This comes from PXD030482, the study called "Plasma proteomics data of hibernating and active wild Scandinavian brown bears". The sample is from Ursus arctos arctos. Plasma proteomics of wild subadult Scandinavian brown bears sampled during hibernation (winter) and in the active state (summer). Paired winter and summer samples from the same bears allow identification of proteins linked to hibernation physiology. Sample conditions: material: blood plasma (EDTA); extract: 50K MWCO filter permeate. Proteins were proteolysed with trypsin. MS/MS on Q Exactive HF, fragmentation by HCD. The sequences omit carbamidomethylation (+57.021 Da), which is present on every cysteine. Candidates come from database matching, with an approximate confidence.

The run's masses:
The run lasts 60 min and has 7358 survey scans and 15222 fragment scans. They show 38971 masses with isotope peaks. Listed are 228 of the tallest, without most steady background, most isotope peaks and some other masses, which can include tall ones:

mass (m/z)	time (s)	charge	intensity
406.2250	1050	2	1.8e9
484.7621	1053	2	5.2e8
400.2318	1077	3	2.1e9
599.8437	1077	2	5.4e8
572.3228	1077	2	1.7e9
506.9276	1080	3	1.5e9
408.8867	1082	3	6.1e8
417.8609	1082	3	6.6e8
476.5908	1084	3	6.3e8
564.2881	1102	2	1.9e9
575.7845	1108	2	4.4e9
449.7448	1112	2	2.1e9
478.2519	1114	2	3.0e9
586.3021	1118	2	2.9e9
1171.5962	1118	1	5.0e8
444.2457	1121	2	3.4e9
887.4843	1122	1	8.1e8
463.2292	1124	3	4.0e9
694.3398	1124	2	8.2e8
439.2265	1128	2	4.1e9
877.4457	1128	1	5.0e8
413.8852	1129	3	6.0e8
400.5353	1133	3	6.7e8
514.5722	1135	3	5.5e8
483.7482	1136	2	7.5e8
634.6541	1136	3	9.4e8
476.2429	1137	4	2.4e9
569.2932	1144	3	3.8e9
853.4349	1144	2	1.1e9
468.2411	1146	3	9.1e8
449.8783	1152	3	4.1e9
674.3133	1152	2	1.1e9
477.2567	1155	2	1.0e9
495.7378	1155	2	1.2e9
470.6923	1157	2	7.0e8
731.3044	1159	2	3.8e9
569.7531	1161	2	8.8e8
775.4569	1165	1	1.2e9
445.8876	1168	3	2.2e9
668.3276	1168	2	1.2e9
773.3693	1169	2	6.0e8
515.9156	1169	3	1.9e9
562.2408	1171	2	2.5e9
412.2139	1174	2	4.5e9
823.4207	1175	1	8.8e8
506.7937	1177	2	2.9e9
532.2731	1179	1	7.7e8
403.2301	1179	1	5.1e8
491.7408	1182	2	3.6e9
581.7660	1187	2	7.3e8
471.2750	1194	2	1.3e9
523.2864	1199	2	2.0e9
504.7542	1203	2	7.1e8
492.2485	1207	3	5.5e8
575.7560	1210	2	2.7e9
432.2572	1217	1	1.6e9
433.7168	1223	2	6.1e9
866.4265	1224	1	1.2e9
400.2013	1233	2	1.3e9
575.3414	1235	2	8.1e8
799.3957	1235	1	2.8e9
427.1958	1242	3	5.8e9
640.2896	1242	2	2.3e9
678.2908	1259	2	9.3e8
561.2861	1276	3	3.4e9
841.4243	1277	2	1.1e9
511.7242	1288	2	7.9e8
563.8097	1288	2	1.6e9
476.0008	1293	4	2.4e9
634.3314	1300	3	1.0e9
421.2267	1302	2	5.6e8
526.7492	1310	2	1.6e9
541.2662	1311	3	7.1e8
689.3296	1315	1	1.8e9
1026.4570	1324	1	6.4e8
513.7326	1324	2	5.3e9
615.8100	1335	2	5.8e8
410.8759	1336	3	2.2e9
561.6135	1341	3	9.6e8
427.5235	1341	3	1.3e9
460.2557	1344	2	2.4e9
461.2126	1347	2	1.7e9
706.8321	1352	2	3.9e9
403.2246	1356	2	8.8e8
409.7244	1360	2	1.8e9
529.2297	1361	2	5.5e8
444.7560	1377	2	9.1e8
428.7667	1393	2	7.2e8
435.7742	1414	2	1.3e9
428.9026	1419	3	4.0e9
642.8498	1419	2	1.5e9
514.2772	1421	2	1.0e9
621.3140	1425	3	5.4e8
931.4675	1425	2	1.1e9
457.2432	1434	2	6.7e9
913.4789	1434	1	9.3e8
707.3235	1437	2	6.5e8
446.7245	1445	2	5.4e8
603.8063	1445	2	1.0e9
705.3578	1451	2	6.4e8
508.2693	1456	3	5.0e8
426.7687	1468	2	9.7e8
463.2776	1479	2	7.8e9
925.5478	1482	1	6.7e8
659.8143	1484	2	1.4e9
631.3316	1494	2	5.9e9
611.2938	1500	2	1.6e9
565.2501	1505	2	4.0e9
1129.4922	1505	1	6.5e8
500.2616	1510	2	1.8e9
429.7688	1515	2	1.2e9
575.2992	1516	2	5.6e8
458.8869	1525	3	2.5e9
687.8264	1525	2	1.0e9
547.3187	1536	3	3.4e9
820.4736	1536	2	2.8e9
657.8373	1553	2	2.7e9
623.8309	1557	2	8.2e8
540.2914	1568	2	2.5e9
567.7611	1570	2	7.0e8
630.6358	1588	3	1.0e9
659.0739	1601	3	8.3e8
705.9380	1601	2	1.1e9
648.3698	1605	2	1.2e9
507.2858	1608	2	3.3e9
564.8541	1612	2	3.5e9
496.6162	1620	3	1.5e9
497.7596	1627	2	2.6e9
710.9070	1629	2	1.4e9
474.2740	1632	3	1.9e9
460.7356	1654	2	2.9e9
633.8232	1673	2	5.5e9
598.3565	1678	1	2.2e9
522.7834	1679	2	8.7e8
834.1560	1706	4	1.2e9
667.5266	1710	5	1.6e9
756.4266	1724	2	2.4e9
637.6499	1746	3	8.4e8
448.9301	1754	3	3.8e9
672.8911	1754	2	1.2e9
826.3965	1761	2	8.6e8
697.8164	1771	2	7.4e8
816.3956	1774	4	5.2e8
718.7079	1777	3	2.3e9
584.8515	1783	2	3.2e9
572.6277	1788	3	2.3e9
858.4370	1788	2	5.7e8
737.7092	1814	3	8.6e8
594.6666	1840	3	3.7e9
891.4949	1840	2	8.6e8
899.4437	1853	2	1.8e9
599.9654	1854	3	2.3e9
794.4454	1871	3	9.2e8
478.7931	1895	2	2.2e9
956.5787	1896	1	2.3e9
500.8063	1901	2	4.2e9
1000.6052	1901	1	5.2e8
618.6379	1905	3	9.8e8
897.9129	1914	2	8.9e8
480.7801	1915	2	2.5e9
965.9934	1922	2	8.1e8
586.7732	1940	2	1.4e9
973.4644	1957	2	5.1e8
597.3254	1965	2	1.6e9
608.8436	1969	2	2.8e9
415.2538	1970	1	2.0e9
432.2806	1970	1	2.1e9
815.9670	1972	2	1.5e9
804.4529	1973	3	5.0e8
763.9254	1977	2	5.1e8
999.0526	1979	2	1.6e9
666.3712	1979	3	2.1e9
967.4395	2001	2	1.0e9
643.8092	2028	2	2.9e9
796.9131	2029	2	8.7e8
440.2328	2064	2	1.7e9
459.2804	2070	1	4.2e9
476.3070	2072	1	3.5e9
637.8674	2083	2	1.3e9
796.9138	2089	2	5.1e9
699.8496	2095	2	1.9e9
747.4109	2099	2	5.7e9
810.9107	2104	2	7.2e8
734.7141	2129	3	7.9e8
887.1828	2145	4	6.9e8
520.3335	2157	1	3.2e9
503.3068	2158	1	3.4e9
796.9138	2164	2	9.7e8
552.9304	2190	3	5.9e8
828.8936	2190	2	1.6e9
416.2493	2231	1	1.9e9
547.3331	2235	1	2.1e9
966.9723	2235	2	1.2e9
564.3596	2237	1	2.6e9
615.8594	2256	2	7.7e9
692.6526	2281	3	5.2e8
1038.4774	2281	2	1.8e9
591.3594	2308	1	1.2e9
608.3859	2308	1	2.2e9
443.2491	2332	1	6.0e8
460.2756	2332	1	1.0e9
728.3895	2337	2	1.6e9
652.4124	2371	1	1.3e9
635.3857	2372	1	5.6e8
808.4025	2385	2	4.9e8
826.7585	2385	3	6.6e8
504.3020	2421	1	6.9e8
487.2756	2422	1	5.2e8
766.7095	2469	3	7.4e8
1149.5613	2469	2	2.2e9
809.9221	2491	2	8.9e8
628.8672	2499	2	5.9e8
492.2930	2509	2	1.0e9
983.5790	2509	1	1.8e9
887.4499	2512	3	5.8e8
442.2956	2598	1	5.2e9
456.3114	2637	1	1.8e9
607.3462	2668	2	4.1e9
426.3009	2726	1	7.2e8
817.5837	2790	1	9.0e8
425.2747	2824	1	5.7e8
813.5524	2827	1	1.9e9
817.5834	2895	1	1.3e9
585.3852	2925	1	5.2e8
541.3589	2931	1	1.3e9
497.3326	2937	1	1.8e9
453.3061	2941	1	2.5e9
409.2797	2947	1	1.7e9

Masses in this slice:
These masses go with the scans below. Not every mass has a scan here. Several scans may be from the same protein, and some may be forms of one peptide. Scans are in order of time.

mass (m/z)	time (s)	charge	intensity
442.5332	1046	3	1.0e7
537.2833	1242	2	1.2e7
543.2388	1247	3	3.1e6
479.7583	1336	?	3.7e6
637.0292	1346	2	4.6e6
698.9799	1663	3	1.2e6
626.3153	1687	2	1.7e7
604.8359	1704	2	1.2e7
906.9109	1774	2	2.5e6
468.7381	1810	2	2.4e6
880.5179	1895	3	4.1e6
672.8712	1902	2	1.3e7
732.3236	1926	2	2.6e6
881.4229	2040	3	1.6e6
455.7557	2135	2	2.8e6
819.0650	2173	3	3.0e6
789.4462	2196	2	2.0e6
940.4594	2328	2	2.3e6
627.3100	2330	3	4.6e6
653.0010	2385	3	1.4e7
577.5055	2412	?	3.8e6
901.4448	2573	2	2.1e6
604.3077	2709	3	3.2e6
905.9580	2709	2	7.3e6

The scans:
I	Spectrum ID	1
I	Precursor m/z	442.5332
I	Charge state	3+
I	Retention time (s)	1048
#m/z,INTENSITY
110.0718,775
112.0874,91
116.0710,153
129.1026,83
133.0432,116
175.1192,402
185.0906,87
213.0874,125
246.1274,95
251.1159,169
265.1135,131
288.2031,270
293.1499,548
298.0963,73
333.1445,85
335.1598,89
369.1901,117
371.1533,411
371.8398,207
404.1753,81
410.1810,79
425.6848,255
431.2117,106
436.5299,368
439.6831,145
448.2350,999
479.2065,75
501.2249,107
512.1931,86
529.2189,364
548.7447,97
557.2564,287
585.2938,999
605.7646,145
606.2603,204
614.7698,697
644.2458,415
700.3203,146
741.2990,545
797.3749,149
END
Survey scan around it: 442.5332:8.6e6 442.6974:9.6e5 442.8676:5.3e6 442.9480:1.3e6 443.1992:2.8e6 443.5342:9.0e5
Match: PDRCPDHCLR
Est. probability: 99%
Not ruled out: none found
Assigned peaks:
110.0718,imm. H
112.0874,imm. R-NH3
133.0432,imm. C(cam)
175.1192,y1
185.0906,a2
213.0874,b2
265.1135,b4++
288.2031,y2
293.1499,y4++
298.0963,int. HC
369.1901,b3
371.1533,b6++
371.8398,y8+++
410.1810,y9+++
431.2117,y3-NH3
436.5299,p-H2O+++
439.6831,b7++
448.2350,y3
479.2065,y7++
501.2249,a4
512.1931,b4-NH3
529.2189,b4
548.7447,y8-NH3++
557.2564,y8++
585.2938,y4
605.7646,y9-H2O++
606.2603,y9-NH3++
614.7698,y9++
700.3203,y5
741.2990,b6
797.3749,y6

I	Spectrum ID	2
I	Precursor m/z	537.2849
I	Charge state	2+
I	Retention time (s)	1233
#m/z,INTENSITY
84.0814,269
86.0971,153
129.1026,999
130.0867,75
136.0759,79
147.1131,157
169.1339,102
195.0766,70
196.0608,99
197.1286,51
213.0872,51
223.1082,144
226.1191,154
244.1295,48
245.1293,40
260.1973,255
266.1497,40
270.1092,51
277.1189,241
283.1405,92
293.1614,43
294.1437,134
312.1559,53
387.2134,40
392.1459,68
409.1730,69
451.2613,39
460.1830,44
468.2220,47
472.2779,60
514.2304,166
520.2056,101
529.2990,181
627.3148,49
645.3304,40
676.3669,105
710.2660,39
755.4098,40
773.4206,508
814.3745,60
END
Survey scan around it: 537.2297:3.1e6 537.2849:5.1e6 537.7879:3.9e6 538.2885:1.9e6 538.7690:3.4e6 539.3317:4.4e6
Match: GDKPFGPDLK
Est. probability: 99%
Not ruled out: none found
Assigned peaks:
84.0814,imm. K-NH3
86.0971,imm. L/I
129.1026,y1-H2O
130.0867,y1-NH3
147.1131,y1
260.1973,y2
270.1092,int. GPD
283.1405,b3-H2O
387.2134,y7++
451.2613,y8++
472.2779,y4
514.2304,int. PFGPD
529.2990,y5
627.3148,int. PFGPDL
676.3669,y6
755.4098,y7-H2O
773.4206,y7
814.3745,b8

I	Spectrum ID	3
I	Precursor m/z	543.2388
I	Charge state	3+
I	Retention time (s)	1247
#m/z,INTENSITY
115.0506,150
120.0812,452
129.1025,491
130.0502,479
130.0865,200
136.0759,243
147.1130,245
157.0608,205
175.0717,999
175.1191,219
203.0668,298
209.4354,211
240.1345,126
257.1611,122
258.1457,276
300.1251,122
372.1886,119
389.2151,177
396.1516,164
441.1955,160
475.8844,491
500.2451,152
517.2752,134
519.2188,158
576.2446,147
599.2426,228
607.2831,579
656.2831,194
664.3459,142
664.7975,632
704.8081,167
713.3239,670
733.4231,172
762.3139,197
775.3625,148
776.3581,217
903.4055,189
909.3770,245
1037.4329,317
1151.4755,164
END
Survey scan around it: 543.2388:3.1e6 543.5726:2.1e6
Match: DSPDDRDYFQNQK
Est. probability: 99%
Not ruled out: none found
Assigned peaks:
120.0812,imm. F
129.1025,y1-H2O
130.0865,y1-NH3
136.0759,imm. Y
147.1130,y1
175.0717,a2
203.0668,b2
257.1611,y2-H2O
258.1457,y2-NH3
372.1886,y3-NH3
389.2151,y3
475.8844,y11+++
500.2451,y4-NH3
517.2752,y4
599.2426,int. PDDRD
607.2831,y9++
656.2831,y10-NH3++
664.3459,y5
664.7975,y10++
704.8081,y11-NH3++
713.3239,y11++

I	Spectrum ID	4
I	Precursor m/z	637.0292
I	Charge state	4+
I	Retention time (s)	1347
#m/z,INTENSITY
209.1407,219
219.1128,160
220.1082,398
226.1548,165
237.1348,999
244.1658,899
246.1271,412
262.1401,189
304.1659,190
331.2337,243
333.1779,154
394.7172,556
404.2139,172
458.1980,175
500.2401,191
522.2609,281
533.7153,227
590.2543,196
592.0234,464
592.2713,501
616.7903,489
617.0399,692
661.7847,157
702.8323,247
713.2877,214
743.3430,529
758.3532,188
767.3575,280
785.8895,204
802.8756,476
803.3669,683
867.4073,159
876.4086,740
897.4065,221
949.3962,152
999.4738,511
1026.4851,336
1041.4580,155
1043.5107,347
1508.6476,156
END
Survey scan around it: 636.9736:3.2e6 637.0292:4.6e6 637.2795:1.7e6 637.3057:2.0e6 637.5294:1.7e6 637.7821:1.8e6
Match: no reliable match

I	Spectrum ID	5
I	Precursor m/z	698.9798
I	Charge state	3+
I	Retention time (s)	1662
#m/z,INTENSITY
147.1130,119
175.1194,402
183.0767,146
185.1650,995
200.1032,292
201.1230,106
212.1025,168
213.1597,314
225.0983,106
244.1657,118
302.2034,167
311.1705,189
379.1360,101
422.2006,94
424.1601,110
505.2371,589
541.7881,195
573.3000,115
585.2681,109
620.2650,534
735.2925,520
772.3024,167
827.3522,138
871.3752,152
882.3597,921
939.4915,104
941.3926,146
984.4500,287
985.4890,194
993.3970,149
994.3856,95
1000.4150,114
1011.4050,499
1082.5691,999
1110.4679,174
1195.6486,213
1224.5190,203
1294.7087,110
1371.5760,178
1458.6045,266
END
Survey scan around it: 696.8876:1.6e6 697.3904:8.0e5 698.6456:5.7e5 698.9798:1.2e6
Match: VINN[Deamidated]GHSFNVEFDDSQDR isolated at M+1
Est. probability: 75%
Not ruled out: VIN[Deamidated]NGHSFNVEFDDSQDR isolated at M+1 (15%)
Assigned peaks, taking the likeliest candidate:
175.1194,y1
185.1650,a2
213.1597,b2
225.0983,int. HS
424.1601,int. NN[Deamidated]GH
505.2371,y4
620.2650,y5
735.2925,y6
882.3597,y7
941.3926,y16++
984.4500,b9
993.3970,y8-H2O
994.3856,y8-NH3
1011.4050,y8
1110.4679,y9
1224.5190,y10
1371.5760,y11
1458.6045,y12

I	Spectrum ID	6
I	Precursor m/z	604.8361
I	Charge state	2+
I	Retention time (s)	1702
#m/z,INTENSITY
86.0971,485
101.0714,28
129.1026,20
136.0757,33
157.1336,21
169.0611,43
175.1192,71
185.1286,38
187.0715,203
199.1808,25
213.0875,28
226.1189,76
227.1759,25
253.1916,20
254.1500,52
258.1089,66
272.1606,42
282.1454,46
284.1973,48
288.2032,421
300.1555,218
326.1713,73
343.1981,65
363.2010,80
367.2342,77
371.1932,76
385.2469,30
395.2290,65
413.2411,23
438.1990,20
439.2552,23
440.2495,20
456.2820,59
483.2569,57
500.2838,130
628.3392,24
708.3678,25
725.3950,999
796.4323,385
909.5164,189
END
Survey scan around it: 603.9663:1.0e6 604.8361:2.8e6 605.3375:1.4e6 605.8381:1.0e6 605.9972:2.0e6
Match: EGLLAPQPDLR
Est. probability: 99%
Not ruled out: none found
Assigned peaks:
86.0971,imm. L/I
101.0714,imm. Q
157.1336,int. LA-CO
169.0611,b2-H2O
175.1192,y1
185.1286,int. LA
187.0715,b2
199.1808,int. LL-CO
213.0875,int. PD
226.1189,int. PQ
227.1759,int. LL
272.1606,a3
282.1454,b3-H2O
284.1973,int. GLL
288.2032,y2
300.1555,b3
326.1713,int. PDL
363.2010,y6++
385.2469,a4
395.2290,b4-H2O
413.2411,b4
438.1990,int. PQPD
483.2569,y4-NH3
500.2838,y4
628.3392,y5
708.3678,y6-NH3
725.3950,y6
796.4323,y7
909.5164,y8

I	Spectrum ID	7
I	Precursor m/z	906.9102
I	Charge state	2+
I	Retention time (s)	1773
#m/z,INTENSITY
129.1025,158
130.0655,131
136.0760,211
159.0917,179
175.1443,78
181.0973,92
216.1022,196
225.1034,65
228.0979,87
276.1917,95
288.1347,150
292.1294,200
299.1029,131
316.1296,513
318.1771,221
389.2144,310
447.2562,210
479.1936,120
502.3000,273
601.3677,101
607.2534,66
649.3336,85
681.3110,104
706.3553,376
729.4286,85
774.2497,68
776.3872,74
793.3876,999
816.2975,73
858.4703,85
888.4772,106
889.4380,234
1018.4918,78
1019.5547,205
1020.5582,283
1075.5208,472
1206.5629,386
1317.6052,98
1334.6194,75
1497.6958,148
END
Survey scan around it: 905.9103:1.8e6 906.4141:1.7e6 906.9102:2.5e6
Match: WEYQMGCEQVLAGNK
Est. probability: 99%
Not ruled out: none found
Assigned peaks:
129.1025,y1-H2O
136.0760,imm. Y
159.0917,imm. W
288.1347,a2
292.1294,int. YQ
316.1296,b2
318.1771,y3
389.2144,y4
479.1936,b3
502.3000,y5
601.3677,y6
607.2534,b4
729.4286,y7
858.4703,y8
1018.4918,y9
1075.5208,y10
1206.5629,y11
1317.6052,y12-NH3
1334.6194,y12
1497.6958,y13

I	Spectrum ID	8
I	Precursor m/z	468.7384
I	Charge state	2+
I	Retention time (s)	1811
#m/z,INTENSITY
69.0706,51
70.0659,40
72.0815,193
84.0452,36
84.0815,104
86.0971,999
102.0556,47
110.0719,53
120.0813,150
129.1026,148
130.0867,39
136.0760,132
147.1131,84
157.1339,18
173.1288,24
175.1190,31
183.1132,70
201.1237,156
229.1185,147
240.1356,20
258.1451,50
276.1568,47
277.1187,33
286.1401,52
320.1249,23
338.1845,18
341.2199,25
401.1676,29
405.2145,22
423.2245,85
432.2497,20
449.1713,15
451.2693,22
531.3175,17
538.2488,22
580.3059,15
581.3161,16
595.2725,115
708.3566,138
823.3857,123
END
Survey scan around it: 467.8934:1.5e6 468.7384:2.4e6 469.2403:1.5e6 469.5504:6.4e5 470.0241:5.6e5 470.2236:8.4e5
Match: IDLGDFEK
Est. probability: 99%
Not ruled out: none found
Assigned peaks:
84.0452,imm. E-H2O
84.0815,imm. K-NH3
86.0971,imm. L/I
102.0556,imm. E
120.0813,imm. F
129.1026,y1-H2O
130.0867,y1-NH3
147.1131,y1
201.1237,a2
229.1185,b2
258.1451,y2-H2O
276.1568,y2
277.1187,int. FE
286.1401,int. DLG
320.1249,int. GDF
401.1676,int. DLGD
405.2145,y3-H2O
423.2245,y3
538.2488,y4
595.2725,y5
708.3566,y6
823.3857,y7

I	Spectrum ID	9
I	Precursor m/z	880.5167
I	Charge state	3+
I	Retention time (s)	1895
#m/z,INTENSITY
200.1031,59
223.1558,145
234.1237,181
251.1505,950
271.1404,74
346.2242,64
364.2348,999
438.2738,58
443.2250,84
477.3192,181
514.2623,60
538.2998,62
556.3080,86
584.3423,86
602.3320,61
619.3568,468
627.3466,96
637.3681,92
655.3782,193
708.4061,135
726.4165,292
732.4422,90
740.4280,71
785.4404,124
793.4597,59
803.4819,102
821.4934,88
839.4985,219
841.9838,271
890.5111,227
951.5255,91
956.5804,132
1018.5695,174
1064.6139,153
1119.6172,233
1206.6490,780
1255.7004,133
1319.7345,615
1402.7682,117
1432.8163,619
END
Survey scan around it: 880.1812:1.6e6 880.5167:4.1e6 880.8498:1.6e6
Match: not identified

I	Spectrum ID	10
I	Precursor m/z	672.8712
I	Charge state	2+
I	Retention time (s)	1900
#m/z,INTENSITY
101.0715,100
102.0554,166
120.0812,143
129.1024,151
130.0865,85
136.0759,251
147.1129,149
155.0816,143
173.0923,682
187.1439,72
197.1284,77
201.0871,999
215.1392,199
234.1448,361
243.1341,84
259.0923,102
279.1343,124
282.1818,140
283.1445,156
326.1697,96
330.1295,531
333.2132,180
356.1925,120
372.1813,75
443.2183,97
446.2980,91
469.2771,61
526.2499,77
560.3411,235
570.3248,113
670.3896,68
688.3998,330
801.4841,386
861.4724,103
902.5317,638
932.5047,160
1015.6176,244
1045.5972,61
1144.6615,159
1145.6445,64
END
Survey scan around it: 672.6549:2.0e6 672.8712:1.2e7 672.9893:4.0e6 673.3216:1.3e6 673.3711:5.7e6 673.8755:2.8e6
Match: AEELTLQNLVSK
Est. probability: 99%
Not ruled out: none found
Assigned peaks:
101.0715,imm. Q
102.0554,imm. E
129.1024,y1-H2O
130.0865,y1-NH3
147.1129,y1
173.0923,a2
187.1439,int. LT-CO
197.1284,int. LT-H2O
201.0871,b2
215.1392,int. LT
234.1448,y2
243.1341,int. EL
259.0923,int. EE
330.1295,b3
333.2132,y3
356.1925,int. LQN
443.2183,b4
446.2980,y4
469.2771,int. LQNL
526.2499,b5-H2O
560.3411,y5
670.3896,y6-H2O
688.3998,y6
801.4841,y7
902.5317,y8
1015.6176,y9
1144.6615,y10

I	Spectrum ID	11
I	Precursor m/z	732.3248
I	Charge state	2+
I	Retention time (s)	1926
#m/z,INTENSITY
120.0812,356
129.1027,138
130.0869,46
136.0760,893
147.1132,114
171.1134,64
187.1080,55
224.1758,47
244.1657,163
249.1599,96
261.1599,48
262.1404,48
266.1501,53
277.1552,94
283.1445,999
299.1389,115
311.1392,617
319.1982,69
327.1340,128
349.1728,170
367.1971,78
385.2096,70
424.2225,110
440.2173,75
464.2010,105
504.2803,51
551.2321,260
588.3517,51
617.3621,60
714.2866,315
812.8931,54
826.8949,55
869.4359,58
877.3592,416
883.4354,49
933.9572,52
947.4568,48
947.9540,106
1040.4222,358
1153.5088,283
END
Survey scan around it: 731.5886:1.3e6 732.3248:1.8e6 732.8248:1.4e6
Match: YFLYYYSDSDK
Est. probability: 99%
Not ruled out: none found
Assigned peaks:
120.0812,imm. F
129.1027,y1-H2O
130.0869,y1-NH3
136.0760,imm. Y
147.1132,y1
249.1599,int. LY-CO
261.1599,int. FL
262.1404,y2
277.1552,int. LY
283.1445,a2
299.1389,int. YY-CO
311.1392,b2
327.1340,int. YY
349.1728,y3
424.2225,b3
440.2173,int. LYY
464.2010,y4
551.2321,y5
877.3592,y7
1040.4222,y8
1153.5088,y9

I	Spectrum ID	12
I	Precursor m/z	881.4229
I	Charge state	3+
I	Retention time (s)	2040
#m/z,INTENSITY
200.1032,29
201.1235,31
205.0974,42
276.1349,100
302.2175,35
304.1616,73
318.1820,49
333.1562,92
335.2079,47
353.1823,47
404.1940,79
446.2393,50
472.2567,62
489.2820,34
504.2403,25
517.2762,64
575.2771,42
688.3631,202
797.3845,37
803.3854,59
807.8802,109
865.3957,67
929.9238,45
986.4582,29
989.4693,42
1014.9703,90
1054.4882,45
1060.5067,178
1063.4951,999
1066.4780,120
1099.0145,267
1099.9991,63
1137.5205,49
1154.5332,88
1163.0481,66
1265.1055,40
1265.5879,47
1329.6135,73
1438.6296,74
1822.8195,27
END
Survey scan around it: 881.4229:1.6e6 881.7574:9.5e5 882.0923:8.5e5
Match: LGFQAPGLEDREPGDAWDLAAEER
Est. probability: 99%
Not ruled out: none found
Assigned peaks:
200.1032,int. QA
205.0974,int. GF
276.1349,int. FQ
304.1616,y2
318.1820,b3
333.1562,int. GFQ
404.1940,int. GFQA
446.2393,b4
489.2820,a5
504.2403,y4
517.2762,b5
575.2771,y5
688.3631,y6
803.3854,y7
807.8802,y14++
865.3957,y15++
929.9238,y16++
986.4582,y17++
989.4693,y8
1014.9703,y18++
1054.4882,y19-H2O++
1060.5067,y9
1063.4951,y19++
1099.0145,y20++
1154.5332,y21-NH3++
1163.0481,y21++
1329.6135,y12

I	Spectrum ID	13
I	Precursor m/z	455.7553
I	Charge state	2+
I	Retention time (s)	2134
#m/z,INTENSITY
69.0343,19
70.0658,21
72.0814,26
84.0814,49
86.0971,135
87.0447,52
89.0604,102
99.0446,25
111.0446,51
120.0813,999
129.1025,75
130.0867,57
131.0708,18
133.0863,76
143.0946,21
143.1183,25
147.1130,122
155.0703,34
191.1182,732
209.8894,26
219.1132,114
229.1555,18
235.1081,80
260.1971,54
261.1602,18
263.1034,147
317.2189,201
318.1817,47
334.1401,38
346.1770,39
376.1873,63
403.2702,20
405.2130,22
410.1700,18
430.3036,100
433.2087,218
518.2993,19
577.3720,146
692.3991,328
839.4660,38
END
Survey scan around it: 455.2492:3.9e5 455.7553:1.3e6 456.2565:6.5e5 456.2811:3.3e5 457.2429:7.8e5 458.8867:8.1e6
Match: AFDFLGIK
Est. probability: 99%
Not ruled out: none found
Assigned peaks:
84.0814,imm. K-NH3
86.0971,imm. L/I
120.0813,imm. F
129.1025,y1-H2O
130.0867,y1-NH3
147.1130,y1
191.1182,a2
219.1132,b2
235.1081,int. FD-CO
260.1971,y2
261.1602,int. FL
263.1034,int. FD
317.2189,y3
318.1817,int. FLG
334.1401,b3
376.1873,int. DFL
410.1700,int. FDF
430.3036,y4
433.2087,int. DFLG
577.3720,y5
692.3991,y6
839.4660,y7

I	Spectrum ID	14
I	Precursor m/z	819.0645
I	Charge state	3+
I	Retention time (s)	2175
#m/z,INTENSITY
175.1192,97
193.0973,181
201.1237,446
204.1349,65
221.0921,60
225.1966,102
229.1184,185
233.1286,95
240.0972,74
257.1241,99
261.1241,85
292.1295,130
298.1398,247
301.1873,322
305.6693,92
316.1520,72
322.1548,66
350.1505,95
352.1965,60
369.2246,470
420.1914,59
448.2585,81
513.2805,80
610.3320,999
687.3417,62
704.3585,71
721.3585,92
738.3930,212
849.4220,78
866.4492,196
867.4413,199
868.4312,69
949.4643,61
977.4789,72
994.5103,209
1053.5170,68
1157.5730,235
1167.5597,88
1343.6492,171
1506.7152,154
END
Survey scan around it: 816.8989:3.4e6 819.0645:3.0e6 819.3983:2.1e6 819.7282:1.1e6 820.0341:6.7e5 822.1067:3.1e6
Match: DISVGSYNIYWYQQQPGSPPR
Est. probability: 99%
Not ruled out: none found
Assigned peaks:
175.1192,y1
201.1237,a2
229.1184,b2
257.1241,int. QQ
292.1295,int. YQ
298.1398,b3-H2O
305.6693,y6++
316.1520,b3
322.1548,int. YW-CO
350.1505,int. YW
352.1965,y3-NH3
369.2246,y3
420.1914,int. YQQ
513.2805,y5
610.3320,y6
721.3585,y7-NH3
738.3930,y7
849.4220,y8-NH3
866.4492,y8
949.4643,b9
977.4789,y9-NH3
994.5103,y9
1157.5730,y10
1343.6492,y11
1506.7152,y12

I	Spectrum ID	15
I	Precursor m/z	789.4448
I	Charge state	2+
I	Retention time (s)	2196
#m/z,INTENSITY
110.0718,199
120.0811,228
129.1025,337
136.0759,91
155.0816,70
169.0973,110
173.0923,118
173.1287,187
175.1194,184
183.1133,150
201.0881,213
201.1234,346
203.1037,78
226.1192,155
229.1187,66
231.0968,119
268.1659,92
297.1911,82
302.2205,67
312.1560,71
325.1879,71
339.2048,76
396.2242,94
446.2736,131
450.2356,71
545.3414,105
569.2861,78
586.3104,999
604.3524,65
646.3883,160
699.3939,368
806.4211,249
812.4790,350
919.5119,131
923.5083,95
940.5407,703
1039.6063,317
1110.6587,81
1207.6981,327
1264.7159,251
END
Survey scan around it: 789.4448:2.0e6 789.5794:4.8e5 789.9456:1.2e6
Match: AELGPAVQLLPWQR
Est. probability: 99%
Not ruled out: none found
Assigned peaks:
155.0816,int. GP
169.0973,int. PA
173.0923,a2
175.1194,y1
201.0881,b2
226.1192,int. GPA
268.1659,int. LGP
325.1879,int. GPAV
339.2048,int. LGPA
396.2242,int. PAVQ
450.2356,b5-H2O
569.2861,y4-NH3
586.3104,y4
604.3524,y10++
699.3939,y5
812.4790,y6
923.5083,y7-NH3
940.5407,y7
1039.6063,y8
1207.6981,y10
1264.7159,y11

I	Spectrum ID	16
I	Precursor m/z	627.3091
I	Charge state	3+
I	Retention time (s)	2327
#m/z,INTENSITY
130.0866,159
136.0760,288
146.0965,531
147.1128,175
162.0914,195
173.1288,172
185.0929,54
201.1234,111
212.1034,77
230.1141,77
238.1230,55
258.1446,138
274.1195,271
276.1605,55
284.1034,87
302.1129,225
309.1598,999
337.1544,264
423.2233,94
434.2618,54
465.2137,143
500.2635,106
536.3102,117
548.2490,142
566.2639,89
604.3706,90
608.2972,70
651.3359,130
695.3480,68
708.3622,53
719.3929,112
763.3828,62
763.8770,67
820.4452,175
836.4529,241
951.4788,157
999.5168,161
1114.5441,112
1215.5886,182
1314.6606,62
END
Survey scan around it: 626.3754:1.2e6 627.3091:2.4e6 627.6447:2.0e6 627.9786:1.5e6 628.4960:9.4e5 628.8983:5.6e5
Match: [Delta:H(2)C(2)]-YFQTVTDYGKDLFEK
Est. probability: 85%
Not ruled out: none found
Assigned peaks:
130.0866,y1-NH3
136.0760,imm. Y
147.1128,y1
162.0914,a1
173.1288,int. TV-CO
201.1234,int. TV
212.1034,int. QT-H2O
230.1141,int. QT
258.1446,y2-H2O
276.1605,y2
309.1598,a2
337.1544,b2
423.2233,y3
465.2137,b3
500.2635,y8++
536.3102,y4
548.2490,b4-H2O
566.2639,b4
608.2972,y10++
651.3359,y5
708.3622,y12++
763.3828,y13-H2O++
763.8770,y13-NH3++
836.4529,y7
999.5168,y8
1114.5441,y9
1215.5886,y10
1314.6606,y11

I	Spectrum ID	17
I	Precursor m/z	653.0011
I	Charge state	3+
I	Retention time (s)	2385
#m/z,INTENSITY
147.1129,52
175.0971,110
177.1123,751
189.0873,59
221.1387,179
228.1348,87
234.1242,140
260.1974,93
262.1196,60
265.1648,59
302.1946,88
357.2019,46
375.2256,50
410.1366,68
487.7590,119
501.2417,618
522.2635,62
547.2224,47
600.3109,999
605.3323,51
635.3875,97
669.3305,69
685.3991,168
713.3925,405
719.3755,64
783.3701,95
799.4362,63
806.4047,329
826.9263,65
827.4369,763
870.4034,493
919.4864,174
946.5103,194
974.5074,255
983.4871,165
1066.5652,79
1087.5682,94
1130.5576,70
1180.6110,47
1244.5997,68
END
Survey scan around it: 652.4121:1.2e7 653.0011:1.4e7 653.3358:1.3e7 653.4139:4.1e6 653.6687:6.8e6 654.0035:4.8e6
Match: RAGTDVINFLSNFM[Oxidation]DLK
Est. probability: 99%
Not ruled out: none found
Assigned peaks:
147.1129,y1
228.1348,int. IN
234.1242,int. NF-CO
260.1974,y2
262.1196,int. NF
357.2019,b7++
375.2256,y3
410.1366,int. FM[Oxidation]D
487.7590,b9++
501.2417,b5
522.2635,y4
600.3109,b6
605.3323,y5-CH4SO
669.3305,y5
685.3991,a7
713.3925,b7
719.3755,y6-CH4SO
783.3701,y6
806.4047,y7-CH4SO
827.4369,b8
870.4034,y7
919.4864,y8-CH4SO
946.5103,a9
974.5074,b9
983.4871,y8
1066.5652,y9-CH4SO
1130.5576,y9
1244.5997,y10

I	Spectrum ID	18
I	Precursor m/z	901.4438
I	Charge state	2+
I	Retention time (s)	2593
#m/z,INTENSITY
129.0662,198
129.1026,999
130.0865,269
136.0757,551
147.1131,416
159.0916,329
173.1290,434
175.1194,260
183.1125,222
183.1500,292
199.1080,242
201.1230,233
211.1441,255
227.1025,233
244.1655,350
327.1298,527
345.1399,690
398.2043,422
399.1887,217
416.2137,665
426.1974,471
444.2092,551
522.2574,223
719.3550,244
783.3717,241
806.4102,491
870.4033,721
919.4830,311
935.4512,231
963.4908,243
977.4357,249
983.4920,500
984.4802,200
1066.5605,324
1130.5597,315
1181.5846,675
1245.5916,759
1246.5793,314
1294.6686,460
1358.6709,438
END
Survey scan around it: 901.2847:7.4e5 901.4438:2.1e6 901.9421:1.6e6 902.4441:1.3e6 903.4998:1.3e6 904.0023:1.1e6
Compared with scan 17, this peptide measures about 155.11 Da lighter. Shared peaks include scan 17's y1, y4, y6, y7, y8 and y9.
Match: AGTDVIN[Deamidated]FLSNFM[Oxidation]DLK
Est. probability: 90%
Not ruled out: none found
Assigned peaks:
129.0662,b2
129.1026,y1-H2O
130.0865,y1-NH3
147.1131,y1
173.1290,int. LS-CO
183.1125,int. LS-H2O
201.1230,int. LS
327.1298,b4-H2O
345.1399,b4
416.2137,a5
426.1974,b5-H2O
444.2092,b5
522.2574,y4
783.3717,y6
806.4102,y7-CH4SO
870.4033,y7
983.4920,y8
1066.5605,y9-CH4SO
1130.5597,y9
1181.5846,y10-CH4SO
1245.5916,y10
1294.6686,y11-CH4SO
1358.6709,y11

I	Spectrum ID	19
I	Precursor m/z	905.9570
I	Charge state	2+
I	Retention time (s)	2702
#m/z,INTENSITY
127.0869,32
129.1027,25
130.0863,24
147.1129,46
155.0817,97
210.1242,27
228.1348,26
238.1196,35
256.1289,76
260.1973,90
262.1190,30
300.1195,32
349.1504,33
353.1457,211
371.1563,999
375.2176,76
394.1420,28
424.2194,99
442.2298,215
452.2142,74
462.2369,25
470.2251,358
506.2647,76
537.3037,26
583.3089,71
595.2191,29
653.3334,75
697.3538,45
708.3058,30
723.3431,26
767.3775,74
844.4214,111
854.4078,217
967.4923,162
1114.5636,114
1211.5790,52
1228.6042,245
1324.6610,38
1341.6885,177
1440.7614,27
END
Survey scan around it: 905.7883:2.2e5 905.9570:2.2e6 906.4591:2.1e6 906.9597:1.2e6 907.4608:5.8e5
Match: [Delta:H(2)C(2)]-AGTDVINFLSNFMDLK
Est. probability: 90%
Not ruled out: none found
Assigned peaks:
127.0869,a2
129.1027,y1-H2O
130.0863,y1-NH3
147.1129,y1
155.0817,b2
228.1348,a3
238.1196,b3-H2O
256.1289,b3
260.1973,y2
262.1190,int. NF
349.1504,int. SNF
353.1457,b4-H2O
371.1563,b4
394.1420,int. FMD
442.2298,a5
452.2142,b5-H2O
462.2369,int. NFLS
470.2251,b5
506.2647,y4
583.3089,b6
653.3334,y5
697.3538,b7
767.3775,y6
844.4214,b8
854.4078,y7
967.4923,y8
1114.5636,y9
1211.5790,y10-NH3
1228.6042,y10
1324.6610,y11-NH3
1341.6885,y11
1440.7614,y12

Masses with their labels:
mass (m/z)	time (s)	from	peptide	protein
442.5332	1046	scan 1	PDRCPDHCLR	APOA2
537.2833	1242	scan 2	GDKPFGPDLK	SERPINF2
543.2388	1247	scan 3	DSPDDRDYFQNQK	SERPINF2
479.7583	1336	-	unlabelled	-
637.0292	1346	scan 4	unlabelled	-
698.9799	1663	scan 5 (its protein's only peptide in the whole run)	VINN[Deamidated]GHSFNVEFDDSQDR isolated at M+1 (uncertain)	CA2 (rests on one peptide)
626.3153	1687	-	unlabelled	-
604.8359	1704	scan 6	EGLLAPQPDLR	LRG1
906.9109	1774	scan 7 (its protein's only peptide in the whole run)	WEYQMGCEQVLAGNK	Apolipoprotein R-like (A0A452VN65) (rests on one peptide)
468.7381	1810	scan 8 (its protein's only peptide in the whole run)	IDLGDFEK	FGL1 (rests on one peptide)
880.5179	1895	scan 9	unlabelled	-
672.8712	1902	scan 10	AEELTLQNLVSK	APOA2
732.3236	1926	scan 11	YFLYYYSDSDK	Ig-like domain-containing protein (A0A452RJH2)
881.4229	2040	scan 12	LGFQAPGLEDREPGDAWDLAAEER	CPN2
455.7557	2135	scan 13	AFDFLGIK	Complement component C9 (A0A384C7Q7)
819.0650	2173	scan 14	DISVGSYNIYWYQQQPGSPPR	Ig-like domain-containing protein (A0A452RJH2)
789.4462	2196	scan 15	AELGPAVQLLPWQR	CFD
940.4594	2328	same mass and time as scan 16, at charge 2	[Delta:H(2)C(2)]-YFQTVTDYGKDLFEK	APOA2
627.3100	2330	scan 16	[Delta:H(2)C(2)]-YFQTVTDYGKDLFEK	APOA2
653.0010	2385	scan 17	RAGTDVINFLSNFM[Oxidation]DLK	APOA2
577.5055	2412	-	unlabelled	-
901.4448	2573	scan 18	AGTDVIN[Deamidated]FLSNFM[Oxidation]DLK	APOA2
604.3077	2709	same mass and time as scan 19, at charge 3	[Delta:H(2)C(2)]-AGTDVINFLSNFMDLK	APOA2
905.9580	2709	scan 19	[Delta:H(2)C(2)]-AGTDVINFLSNFMDLK	APOA2

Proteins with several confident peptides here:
- Scans 1, 10, 16, 17, 18 and 19: 5 peptides of Apolipoprotein A-II (APOA2, A0A384CVS6, Ursus maritimus). These scans cover residues 25-51, 78-94 and 97-106 of its 111 residues.
- Scans 2 and 3: 2 peptides of Serpin family F member 2 (SERPINF2, A0A452RKW1, Ursus americanus). These scans cover residues 449-461 and 466-475 of its 491 residues.
- Scans 11 and 14: 2 peptides of Ig-like domain-containing protein (A0A452RJH2, Ursus americanus). These scans cover residues 46-77 of its 175 residues.